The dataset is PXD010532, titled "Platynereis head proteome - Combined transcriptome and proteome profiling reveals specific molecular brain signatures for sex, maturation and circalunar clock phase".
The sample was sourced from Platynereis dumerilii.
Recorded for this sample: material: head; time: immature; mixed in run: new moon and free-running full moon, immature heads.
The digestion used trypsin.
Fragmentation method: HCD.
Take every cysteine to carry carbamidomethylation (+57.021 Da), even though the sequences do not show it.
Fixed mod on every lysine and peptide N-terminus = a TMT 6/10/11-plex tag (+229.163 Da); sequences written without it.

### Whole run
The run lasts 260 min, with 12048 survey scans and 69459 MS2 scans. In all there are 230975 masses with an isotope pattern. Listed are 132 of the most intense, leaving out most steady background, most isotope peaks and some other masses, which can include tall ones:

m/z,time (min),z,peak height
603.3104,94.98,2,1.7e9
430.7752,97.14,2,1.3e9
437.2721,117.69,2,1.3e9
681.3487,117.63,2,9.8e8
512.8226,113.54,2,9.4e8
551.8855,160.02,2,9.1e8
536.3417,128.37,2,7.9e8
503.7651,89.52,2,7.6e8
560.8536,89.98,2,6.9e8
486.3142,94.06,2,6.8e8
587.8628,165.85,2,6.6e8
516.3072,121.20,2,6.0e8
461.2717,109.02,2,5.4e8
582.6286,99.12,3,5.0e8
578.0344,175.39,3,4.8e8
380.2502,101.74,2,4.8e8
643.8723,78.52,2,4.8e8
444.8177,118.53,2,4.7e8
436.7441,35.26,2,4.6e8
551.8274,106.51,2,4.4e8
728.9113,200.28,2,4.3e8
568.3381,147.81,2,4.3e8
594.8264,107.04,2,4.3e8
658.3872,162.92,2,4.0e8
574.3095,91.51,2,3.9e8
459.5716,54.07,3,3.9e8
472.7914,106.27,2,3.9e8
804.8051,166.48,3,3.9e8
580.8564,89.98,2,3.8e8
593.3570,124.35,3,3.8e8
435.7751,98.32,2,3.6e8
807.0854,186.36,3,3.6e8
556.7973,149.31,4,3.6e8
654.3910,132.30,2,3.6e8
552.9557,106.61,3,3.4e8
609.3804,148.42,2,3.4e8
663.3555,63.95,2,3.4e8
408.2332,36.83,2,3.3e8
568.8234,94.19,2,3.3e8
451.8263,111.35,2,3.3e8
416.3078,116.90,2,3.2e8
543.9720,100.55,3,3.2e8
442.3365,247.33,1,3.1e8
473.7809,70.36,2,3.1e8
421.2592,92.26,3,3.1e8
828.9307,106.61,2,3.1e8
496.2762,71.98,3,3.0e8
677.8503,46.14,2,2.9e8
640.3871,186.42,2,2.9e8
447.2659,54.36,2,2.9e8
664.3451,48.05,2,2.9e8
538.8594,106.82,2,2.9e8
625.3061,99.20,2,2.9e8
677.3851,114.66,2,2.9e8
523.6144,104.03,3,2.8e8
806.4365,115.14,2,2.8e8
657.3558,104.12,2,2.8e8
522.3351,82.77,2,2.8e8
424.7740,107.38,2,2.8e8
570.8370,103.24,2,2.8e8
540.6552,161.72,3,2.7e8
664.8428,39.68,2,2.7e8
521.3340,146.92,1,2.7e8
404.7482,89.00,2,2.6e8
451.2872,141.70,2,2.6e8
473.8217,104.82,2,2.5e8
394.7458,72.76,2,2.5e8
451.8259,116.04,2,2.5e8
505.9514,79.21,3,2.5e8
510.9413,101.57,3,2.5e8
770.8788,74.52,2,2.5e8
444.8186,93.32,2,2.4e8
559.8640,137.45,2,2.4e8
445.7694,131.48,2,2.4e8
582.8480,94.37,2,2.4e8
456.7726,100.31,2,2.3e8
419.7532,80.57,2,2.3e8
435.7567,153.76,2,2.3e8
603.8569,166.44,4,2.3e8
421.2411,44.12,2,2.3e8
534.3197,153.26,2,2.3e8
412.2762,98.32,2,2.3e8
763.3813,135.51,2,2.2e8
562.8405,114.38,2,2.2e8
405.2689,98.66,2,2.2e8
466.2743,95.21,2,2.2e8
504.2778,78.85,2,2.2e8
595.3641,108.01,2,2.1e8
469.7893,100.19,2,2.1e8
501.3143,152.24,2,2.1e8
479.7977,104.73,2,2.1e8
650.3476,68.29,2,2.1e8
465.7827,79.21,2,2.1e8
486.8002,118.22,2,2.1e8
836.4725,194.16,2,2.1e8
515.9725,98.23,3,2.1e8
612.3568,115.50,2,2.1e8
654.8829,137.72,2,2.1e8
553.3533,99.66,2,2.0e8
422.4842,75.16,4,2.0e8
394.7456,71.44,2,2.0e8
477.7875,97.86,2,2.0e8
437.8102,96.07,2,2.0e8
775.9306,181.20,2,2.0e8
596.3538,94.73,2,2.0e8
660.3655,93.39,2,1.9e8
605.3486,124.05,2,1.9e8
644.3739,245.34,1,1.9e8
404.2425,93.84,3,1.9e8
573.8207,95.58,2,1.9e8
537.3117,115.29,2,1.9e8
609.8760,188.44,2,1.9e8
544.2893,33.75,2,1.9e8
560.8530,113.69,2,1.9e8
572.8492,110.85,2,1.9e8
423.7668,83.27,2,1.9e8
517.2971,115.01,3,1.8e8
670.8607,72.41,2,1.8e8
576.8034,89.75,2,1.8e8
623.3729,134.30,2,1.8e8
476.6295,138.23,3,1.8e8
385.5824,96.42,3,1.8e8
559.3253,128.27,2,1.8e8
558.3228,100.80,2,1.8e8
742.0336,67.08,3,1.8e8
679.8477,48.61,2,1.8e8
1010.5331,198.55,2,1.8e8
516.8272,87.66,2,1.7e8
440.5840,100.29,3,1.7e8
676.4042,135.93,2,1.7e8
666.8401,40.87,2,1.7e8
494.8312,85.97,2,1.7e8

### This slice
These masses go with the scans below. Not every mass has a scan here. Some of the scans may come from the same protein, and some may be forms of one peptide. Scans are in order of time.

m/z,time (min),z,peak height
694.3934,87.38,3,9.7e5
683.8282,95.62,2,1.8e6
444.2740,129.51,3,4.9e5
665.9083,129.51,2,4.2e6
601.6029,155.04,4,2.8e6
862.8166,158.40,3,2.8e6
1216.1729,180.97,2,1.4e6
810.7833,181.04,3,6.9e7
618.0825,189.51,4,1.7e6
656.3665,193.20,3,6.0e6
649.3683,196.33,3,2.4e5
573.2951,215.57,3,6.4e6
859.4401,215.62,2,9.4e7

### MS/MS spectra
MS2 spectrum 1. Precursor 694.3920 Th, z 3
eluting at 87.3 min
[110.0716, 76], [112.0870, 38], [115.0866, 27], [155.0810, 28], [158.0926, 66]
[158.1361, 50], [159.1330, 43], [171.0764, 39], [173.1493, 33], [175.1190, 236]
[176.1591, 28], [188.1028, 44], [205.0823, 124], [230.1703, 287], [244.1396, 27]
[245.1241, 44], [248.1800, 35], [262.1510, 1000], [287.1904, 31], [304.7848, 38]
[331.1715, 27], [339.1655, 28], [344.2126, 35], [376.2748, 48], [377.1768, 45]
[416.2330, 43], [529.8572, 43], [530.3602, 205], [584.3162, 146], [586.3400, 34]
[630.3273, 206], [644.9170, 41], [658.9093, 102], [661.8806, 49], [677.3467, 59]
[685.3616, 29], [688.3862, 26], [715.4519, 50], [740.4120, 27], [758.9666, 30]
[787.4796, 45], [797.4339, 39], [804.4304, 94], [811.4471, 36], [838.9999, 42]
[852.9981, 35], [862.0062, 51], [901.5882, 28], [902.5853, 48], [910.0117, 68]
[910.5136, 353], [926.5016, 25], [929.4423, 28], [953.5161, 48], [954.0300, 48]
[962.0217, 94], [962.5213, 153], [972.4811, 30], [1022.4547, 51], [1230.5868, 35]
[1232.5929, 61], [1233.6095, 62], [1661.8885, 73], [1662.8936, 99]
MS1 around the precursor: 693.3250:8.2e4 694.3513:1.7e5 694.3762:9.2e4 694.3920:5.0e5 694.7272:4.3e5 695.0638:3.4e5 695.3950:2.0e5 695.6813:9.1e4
Assignments:
y1 +R 175.12
y2 +S 262.15
y3 +N[Deamidated] 377.18
y9 1022.45
b3++ +KKD 530.36
b5++ +QE 658.91
b6++ +I 715.45
b7++ +S 758.97
b8++ +G 787.48
b9++ +M 853.00
b10++ +N[Deamidated] 910.51
b11++ +S 954.03
y1-NH3 158.09
y2-H2O 244.14
y2-NH3 245.12
p-H2O+++ 688.39
imm(R-NH3) 112.09
whole tag 230.17
Interpretation: KKDQEISGMN[Deamidated]SR (99%)

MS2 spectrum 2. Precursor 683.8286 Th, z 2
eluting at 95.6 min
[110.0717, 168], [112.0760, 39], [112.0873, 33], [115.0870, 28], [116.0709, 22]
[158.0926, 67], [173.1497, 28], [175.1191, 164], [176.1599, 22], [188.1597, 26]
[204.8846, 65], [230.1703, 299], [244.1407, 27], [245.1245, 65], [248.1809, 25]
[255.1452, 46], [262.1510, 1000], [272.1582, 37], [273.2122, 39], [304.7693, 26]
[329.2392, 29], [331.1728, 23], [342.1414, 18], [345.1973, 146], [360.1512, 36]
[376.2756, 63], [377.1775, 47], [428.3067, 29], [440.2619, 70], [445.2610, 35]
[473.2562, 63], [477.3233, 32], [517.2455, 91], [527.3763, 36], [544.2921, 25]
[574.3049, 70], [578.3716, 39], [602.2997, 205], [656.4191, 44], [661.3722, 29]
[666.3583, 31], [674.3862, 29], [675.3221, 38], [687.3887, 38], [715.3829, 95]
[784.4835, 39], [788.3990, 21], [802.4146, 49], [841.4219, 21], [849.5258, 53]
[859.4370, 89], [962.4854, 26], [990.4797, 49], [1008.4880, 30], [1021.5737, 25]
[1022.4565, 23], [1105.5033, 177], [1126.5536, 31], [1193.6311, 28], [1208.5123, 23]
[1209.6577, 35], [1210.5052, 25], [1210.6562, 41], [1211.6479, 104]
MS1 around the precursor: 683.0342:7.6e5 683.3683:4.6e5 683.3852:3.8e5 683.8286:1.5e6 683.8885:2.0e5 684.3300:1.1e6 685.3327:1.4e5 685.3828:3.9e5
Relative to scan 1, this peptide measures about 714.51 Da lighter. Recurring here: scan 1's y1, y2, y3 and y9.
Assignments:
y1 +R 175.12
y2 +S 262.15
y3 +N[Deamidated] 377.18
y9 1022.46
b1 +D 345.20
b2 +Q 473.26
b3 +E 602.30
b4 +I 715.38
b5 +S 802.41
b6 +G 859.44
b7 +M 990.48
b8 +N[Deamidated] 1105.50
y1-NH3 158.09
y2-H2O 244.14
y2-NH3 245.12
y3-NH3 360.15
b6-H2O 841.42
a2 445.26
a3 574.30
a4 687.39
a7 962.49
imm(R-NH3) 112.09
whole tag 230.17
Interpretation: DQEISGMN[Deamidated]SR (99%)

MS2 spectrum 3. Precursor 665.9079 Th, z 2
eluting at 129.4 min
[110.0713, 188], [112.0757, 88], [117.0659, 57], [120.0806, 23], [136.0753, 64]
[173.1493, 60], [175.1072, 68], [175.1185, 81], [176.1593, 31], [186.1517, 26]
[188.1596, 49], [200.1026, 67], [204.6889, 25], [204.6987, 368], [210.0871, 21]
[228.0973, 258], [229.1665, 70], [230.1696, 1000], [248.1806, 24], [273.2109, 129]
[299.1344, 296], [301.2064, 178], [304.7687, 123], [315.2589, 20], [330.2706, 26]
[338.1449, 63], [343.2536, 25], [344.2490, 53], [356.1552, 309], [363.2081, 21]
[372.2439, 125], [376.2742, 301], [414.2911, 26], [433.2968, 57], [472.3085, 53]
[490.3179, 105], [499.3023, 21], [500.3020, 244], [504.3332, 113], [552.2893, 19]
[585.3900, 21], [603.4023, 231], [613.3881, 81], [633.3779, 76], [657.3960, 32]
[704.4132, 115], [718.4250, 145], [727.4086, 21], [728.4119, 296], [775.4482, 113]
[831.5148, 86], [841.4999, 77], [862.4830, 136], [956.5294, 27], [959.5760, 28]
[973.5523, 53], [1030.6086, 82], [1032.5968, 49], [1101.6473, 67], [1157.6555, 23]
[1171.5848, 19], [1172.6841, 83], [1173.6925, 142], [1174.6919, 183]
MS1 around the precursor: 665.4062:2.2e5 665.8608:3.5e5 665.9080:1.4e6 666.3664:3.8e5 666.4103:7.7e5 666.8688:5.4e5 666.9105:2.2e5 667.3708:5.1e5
Assignments:
y1 +K 376.27
y2 +N 490.32
y3 +L 603.40
y4 +D 718.43
y5 +I 831.51
y6 +Q 959.58
y7 +A 1030.61
b1 +A 301.21
b2 +A 372.24
b3 +Q 500.30
b4 +I 613.39
b5 +D 728.41
b6 +L 841.50
y3-H2O 585.39
a1 273.21
a2 344.25
a3 472.31
p-NH3++ 657.40
whole tag 230.17
Interpretation: AAQIDLNK (99%)

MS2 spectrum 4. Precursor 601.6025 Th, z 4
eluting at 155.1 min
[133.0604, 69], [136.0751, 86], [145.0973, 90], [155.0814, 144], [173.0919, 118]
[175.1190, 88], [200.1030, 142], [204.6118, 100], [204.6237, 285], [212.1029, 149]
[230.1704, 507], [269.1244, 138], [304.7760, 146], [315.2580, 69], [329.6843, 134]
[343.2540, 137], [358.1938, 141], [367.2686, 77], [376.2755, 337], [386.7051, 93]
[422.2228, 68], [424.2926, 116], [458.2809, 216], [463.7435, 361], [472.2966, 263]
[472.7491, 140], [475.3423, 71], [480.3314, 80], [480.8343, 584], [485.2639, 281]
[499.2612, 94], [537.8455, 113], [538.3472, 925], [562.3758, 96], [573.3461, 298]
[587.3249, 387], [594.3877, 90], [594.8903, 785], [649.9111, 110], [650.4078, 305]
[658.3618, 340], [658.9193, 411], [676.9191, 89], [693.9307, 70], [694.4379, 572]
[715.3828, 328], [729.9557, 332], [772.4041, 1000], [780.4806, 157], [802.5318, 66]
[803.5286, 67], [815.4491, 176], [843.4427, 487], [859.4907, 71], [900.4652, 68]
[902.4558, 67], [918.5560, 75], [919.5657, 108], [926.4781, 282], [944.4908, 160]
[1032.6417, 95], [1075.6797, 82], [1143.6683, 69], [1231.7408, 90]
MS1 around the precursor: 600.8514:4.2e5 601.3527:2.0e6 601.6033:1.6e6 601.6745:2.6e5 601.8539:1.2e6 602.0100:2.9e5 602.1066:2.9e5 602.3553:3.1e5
Assignments:
y1 +K 376.28
y2++ +K 367.27
y3++ +N 424.29
y4++ +L 480.83
y5 +D 1075.68
y5++ 538.35
y6++ +I 594.89
y7++ +Q 658.92
y8++ +A 694.44
y9++ +A 729.96
y10++ +T 780.48
b1 +L 343.25
b2 +D 458.28
b3 +E 587.32
b4 +A 658.36
b5 +G 715.38
b6 +G 772.40
b7 +A 843.44
b8 +T 944.49
y7-H2O++ 649.91
y7-NH3++ 650.41
b8-H2O 926.48
a1 315.26
a7 815.45
int(AT-CO) 145.10
int(AT-H2O) 155.08
int(AT) 173.09
int(AQ) 200.10
whole tag 230.17
Interpretation: LDEAGGATAAQIDLNKK with an M+1 precursor (99%)

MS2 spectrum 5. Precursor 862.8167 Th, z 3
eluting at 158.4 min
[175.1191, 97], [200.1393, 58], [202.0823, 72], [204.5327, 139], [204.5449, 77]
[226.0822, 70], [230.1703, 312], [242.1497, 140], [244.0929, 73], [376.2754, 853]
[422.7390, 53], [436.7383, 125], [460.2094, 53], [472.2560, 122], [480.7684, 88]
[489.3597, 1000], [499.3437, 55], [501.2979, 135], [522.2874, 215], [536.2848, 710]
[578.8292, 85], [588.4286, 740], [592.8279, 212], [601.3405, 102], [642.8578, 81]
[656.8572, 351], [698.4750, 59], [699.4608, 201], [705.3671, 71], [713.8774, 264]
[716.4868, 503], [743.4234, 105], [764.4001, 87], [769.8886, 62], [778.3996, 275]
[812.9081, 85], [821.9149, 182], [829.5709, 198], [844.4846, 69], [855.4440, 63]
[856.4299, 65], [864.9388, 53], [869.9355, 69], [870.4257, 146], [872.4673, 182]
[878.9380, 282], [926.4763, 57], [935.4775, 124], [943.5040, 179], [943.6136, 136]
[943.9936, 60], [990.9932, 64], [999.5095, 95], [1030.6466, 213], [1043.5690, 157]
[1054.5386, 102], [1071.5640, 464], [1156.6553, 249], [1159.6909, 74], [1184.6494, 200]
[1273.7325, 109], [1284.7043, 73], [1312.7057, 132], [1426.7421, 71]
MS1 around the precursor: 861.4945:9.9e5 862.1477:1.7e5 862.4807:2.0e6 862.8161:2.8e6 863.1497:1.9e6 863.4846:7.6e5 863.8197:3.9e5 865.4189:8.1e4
Assignments:
y1 +K 376.28
y2 +I 489.36
y3 +V 588.43
y4 +Q 716.49
y5 +L 829.57
y6 +N 943.61
y7 +S 1030.65
y8 +E 1159.69
y9 +N 1273.73
b2 +RD 501.30
b4 +LE 743.42
b5 +E 872.47
b5++ 436.74
b6 +A 943.50
b6++ 472.26
b7 +Q 1071.56
b7++ 536.28
b8 +I 1184.65
b8++ 592.83
b9 +Q 1312.71
b9++ 656.86
b10 +N 1426.74
b10++ 713.88
b11++ +E 778.40
b12++ +S 821.91
b13++ +N 878.94
b14++ +L 935.48
b15++ +Q 999.51
y4-H2O 698.48
y4-NH3 699.46
b2-H2O++ 242.15
b5-NH3 855.44
b6-NH3 926.48
b7-NH3 1054.54
b10-NH3++ 705.37
b11-NH3++ 769.89
b12-H2O++ 812.91
b13-H2O++ 869.94
b13-NH3++ 870.43
b15-NH3++ 990.99
a7 1043.57
a8 1156.66
a9 1284.70
int(SN) 202.08
int(NE-H2O) 226.08
int(NE) 244.09
whole tag 230.17
Interpretation: RDLEEAQIQNESNLQVIK with an M+1 precursor (99%)

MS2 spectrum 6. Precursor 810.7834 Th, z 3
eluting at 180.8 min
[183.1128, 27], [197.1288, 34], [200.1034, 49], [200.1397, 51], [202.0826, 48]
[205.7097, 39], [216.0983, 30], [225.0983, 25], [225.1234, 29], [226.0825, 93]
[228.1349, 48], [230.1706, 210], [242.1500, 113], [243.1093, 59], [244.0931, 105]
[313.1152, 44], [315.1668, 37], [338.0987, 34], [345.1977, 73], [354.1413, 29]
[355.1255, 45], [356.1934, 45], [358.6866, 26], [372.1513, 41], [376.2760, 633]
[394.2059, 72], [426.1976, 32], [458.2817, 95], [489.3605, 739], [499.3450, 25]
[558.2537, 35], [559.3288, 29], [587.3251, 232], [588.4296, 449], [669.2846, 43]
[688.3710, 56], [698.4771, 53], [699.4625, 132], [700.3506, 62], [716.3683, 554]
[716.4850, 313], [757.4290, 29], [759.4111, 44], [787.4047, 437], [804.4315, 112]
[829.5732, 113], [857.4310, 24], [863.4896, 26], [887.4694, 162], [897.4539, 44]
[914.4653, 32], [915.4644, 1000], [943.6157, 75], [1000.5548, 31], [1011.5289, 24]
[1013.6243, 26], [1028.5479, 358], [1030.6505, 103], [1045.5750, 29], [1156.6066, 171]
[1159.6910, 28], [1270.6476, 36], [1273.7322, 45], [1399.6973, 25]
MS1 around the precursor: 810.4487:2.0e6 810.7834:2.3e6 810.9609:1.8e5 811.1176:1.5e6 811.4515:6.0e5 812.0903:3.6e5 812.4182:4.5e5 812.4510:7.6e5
Assignments:
y1 +K 376.28
y2 +I 489.36
y3 +V 588.43
y4 +Q 716.49
y5 +L 829.57
y6 +N 943.62
y7 +S 1030.65
y8 +E 1159.69
y9 +N 1273.73
b1 +D 345.20
b2 +L 458.28
b3 +E 587.33
b4 +E 716.37
b5 +A 787.40
b6 +Q 915.46
b7 +I 1028.55
b8 +Q 1156.61
b9 +N 1270.65
b10 +E 1399.70
y4-H2O 698.48
y4-NH3 699.46
y7-NH3 1013.62
b6-H2O 897.45
b7-NH3 1011.53
a3 559.33
a4 688.37
a5 759.41
a6 887.47
a7 1000.55
int(AQ) 200.10
int(NL-CO) 200.14
int(SN) 202.08
int(NE-CO) 216.10
int(NE-H2O) 226.08
int(NL) 228.13
int(QI) 242.15
int(QN) 243.11
int(NE) 244.09
int(SNL) 315.17
int(QNE-H2O) 354.14
int(IQN) 356.19
int(QNE) 372.15
whole tag 230.17
Interpretation: DLEEAQIQNESNLQVIK with an M+1 precursor (99%)

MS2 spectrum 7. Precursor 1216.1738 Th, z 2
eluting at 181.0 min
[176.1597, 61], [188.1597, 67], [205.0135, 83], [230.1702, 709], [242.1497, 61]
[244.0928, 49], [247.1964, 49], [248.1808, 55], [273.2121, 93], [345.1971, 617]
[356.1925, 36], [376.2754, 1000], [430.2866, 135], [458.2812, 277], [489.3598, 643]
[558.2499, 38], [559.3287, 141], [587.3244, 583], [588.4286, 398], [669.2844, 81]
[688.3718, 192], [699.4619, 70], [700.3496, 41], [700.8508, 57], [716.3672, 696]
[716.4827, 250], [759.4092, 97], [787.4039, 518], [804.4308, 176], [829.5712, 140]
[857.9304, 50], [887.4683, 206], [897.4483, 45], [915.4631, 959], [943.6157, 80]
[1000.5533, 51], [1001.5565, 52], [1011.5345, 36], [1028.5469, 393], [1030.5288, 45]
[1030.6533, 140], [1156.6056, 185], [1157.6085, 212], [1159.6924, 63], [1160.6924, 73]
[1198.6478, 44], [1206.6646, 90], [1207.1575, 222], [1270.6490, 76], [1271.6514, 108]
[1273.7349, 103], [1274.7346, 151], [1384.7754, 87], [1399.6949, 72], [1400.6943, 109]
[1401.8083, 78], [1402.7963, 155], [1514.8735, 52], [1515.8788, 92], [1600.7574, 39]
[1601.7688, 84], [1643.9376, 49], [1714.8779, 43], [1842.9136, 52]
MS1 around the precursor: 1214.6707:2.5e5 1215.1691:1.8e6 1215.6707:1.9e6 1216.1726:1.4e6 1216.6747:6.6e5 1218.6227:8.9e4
Assignments:
y1 +K 376.28
y2 +I 489.36
y3 +V 588.43
y4 +Q 716.48
y5 +L 829.57
y6 +N 943.62
y7 +S 1030.65
y8 +E 1159.69
y9 +N 1273.73
y11 +IQ 1514.87
b1 +D 345.20
b2 +L 458.28
b3 +E 587.32
b4 +E 716.37
b5 +A 787.40
b6 +Q 915.46
b7 +I 1028.55
b8 +Q 1156.61
b9 +N 1270.65
b10 +E 1399.69
b12 +SN 1600.76
y4-NH3 699.46
y10-NH3 1384.78
b6-H2O 897.45
a2 430.29
a3 559.33
a4 688.37
a5 759.41
a6 887.47
a7 1000.55
p-NH3++ 1206.66
int(QI) 242.15
int(NE) 244.09
int(IQN) 356.19
whole tag 230.17
a7 13C 1001.56
b8 13C 1157.61
y8 13C 1160.69
p-NH3++ 13C 1207.16
b9 13C 1271.65
y9 13C 1274.73
b10 13C 1400.69
y11 13C 1515.88
b12 13C 1601.77
Interpretation: DLEEAQIQNESNLQVIK with an M+2 precursor (99%)

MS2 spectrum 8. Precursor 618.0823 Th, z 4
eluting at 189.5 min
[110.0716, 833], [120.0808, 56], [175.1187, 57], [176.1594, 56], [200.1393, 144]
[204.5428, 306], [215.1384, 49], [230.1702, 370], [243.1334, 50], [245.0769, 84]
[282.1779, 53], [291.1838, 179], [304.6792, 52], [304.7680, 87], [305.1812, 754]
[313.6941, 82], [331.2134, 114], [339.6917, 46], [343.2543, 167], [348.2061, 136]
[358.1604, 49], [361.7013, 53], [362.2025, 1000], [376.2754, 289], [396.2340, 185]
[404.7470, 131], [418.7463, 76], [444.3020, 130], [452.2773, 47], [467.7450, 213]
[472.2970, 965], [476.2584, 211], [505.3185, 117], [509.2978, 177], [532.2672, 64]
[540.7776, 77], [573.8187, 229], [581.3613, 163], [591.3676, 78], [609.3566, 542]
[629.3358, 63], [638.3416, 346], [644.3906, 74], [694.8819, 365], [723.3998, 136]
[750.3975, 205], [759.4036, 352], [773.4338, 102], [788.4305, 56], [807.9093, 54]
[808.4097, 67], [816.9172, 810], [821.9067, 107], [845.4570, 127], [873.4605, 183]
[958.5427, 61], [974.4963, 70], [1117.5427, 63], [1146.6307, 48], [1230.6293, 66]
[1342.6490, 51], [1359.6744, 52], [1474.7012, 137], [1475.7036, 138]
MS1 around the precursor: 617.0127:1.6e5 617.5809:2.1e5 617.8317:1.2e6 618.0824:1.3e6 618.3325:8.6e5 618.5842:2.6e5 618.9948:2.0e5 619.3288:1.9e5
Assignments:
y1 +K 376.28
y2 +E 505.32
y3++ +R 331.21
y5++ +LE 452.28
y6++ +N 509.30
y7 +E 1146.63
y7++ 573.82
y8++ +E 638.34
y9++ +L 694.88
y10++ +E 759.40
y11++ +D 816.92
y12++ +I 873.46
b1 +L 343.25
b2 +E 472.30
b3 +H 609.36
b3++ 305.18
b4 +N 723.40
b4++ 362.20
b5++ +I 418.75
b6++ +D 476.26
b7++ +E 540.78
y3-NH3 644.39
y4-NH3 773.43
y8-H2O++ 629.34
y10-H2O++ 750.40
y11-H2O++ 807.91
y11-NH3++ 808.41
b6-NH3++ 467.75
b7-NH3++ 532.27
a2 444.30
a3 581.36
int(EL-CO) 215.14
int(EL) 243.13
int(DE) 245.08
int(IDE) 358.16
imm(H) 110.07
whole tag 230.17
Interpretation: LEHNIDELEENLEREK with an M+1 precursor (99%)

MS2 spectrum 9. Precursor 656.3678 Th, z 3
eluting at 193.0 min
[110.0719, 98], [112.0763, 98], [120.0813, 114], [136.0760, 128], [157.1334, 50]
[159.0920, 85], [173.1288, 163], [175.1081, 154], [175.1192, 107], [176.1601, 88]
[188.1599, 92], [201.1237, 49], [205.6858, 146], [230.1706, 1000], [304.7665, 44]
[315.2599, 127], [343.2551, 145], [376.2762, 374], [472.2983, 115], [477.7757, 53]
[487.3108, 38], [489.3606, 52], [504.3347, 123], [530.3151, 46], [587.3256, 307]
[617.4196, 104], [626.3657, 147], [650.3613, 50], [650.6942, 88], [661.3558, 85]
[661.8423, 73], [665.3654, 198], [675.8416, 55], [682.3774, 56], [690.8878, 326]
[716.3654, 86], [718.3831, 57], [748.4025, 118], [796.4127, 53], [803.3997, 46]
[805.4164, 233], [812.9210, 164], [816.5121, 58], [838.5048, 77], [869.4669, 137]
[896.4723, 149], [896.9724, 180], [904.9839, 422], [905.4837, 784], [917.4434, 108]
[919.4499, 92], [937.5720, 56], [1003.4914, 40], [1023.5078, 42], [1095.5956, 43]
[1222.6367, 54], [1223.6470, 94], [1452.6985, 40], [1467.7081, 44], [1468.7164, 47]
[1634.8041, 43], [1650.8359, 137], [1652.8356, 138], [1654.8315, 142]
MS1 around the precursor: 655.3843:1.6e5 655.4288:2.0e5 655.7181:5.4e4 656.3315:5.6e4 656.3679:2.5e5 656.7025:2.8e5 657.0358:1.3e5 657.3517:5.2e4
Assignments: nothing assigned
Interpretation: not identified

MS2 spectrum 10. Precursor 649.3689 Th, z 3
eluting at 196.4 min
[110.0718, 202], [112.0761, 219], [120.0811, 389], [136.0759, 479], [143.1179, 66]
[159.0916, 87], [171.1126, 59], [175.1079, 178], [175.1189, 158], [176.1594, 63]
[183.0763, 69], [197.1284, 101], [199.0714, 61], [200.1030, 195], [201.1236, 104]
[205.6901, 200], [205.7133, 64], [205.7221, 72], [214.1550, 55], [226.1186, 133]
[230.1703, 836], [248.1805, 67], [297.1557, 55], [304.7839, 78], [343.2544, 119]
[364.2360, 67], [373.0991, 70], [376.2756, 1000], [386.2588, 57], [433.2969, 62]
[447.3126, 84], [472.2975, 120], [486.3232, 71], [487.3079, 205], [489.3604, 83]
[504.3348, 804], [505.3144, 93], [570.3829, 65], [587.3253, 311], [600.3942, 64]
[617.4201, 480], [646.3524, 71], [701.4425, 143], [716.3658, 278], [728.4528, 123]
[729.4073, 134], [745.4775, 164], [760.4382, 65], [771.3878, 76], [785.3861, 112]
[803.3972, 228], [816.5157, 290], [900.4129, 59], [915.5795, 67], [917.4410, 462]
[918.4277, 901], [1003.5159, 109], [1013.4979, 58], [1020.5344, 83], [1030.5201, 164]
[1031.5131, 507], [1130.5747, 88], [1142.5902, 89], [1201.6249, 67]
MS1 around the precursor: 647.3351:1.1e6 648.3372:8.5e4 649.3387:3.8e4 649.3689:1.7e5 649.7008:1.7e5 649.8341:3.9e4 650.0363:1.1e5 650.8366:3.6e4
Assignments:
y1 +K 376.28
y2 +Q 504.33
y3 +L 617.42
y4 +Q 745.48
y5 +A 816.52
y6 +V 915.58
b1 +L 343.25
b2 +E 472.30
b3 +D 587.33
b4 +E 716.37
b5 +S 803.40
b6 +N[Deamidated] 918.43
b7 +L 1031.51
b8 +V 1130.57
b9 +A 1201.62
y2-H2O 486.32
y2-NH3 487.31
y3-NH3 600.39
y4-NH3 728.45
b5-H2O 785.39
b6-H2O 900.41
b7-H2O 1013.50
a7 1003.52
int(VA-CO) 143.12
int(VA) 171.11
int(AQ) 200.10
whole tag 230.17
Interpretation: LEDESN[Deamidated]LVAQLQK (98%)

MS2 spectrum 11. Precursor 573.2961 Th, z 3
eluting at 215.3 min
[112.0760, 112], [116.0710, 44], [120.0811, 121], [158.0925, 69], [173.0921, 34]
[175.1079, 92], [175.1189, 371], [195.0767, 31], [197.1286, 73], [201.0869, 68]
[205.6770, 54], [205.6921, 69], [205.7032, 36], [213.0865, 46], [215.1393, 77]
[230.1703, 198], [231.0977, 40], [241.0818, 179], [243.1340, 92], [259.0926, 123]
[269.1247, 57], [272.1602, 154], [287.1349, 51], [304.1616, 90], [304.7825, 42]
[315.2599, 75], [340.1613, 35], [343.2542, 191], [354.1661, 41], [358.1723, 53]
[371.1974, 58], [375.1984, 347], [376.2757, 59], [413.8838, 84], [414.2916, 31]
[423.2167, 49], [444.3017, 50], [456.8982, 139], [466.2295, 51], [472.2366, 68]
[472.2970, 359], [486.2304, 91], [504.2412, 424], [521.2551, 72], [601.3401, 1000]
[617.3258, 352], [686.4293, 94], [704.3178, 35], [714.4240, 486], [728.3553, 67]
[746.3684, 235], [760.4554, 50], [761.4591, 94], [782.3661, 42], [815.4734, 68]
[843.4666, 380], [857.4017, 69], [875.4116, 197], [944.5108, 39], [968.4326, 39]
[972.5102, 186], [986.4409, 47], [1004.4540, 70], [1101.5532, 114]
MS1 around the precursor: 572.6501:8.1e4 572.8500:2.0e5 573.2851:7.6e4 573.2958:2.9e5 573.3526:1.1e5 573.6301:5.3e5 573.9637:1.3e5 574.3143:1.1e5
Assignments:
y1 +R 175.12
y2 +E 304.16
y3 +A 375.20
y4 +E 504.24
y5 +L 617.33
y6 +E 746.37
y7 +E 875.41
y8 +E 1004.45
b1 +I 343.25
b2 +E 472.30
b3 +E 601.34
b4 +L 714.42
b5 +E 843.47
b6 +E 972.51
b7 +E 1101.55
y1-NH3 158.09
y2-NH3 287.13
y3-NH3 358.17
y4-H2O 486.23
y6-H2O 728.36
y7-H2O 857.40
y8-H2O 986.44
a1 315.26
a2 444.30
a4 686.43
a5 815.47
a6 944.51
int(EA-CO) 173.09
int(EA) 201.09
int(EL-CO) 215.14
int(EE-CO) 231.10
int(EE-H2O) 241.08
int(EL) 243.13
int(EE) 259.09
whole tag 230.17
Interpretation: IEELEEELEAER (99%)

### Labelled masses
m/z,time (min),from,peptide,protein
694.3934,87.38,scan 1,KKDQEISGMN[Deamidated]SR,Myosin (A0A023PPQ5)
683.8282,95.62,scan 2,DQEISGMN[Deamidated]SR,Myosin (A0A023PPQ5)
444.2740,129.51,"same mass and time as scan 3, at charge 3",AAQIDLNK,Myosin (A0A023PPQ5)
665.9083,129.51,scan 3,AAQIDLNK,Myosin (A0A023PPQ5)
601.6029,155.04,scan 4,LDEAGGATAAQIDLNKK with an M+1 precursor,Myosin (A0A023PPQ5)
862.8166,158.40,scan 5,RDLEEAQIQNESNLQVIK with an M+1 precursor,Myosin (A0A023PPQ5)
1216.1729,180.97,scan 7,DLEEAQIQNESNLQVIK with an M+2 precursor,Myosin (A0A023PPQ5)
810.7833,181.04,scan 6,DLEEAQIQNESNLQVIK with an M+1 precursor,Myosin (A0A023PPQ5)
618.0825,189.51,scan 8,LEHNIDELEENLEREK with an M+1 precursor,Myosin (A0A023PPQ5)
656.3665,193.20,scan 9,not assigned,-
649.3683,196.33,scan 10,LEDESN[Deamidated]LVAQLQK,Myosin (A0A023PPQ5)
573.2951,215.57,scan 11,IEELEEELEAER,Myosin (A0A023PPQ5)
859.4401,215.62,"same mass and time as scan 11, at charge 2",IEELEEELEAER,Myosin (A0A023PPQ5)

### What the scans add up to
- Scans 1, 2, 3, 4, 5, 6, 7, 8, 10 and 11: 9 peptides of Myosin (A0A023PPQ5, Platynereis dumerilii). These scans cover residues 1026-1041, 1081-1105, 1114-1125, 1149-1165 and 1175-1192 of its 1952 residues.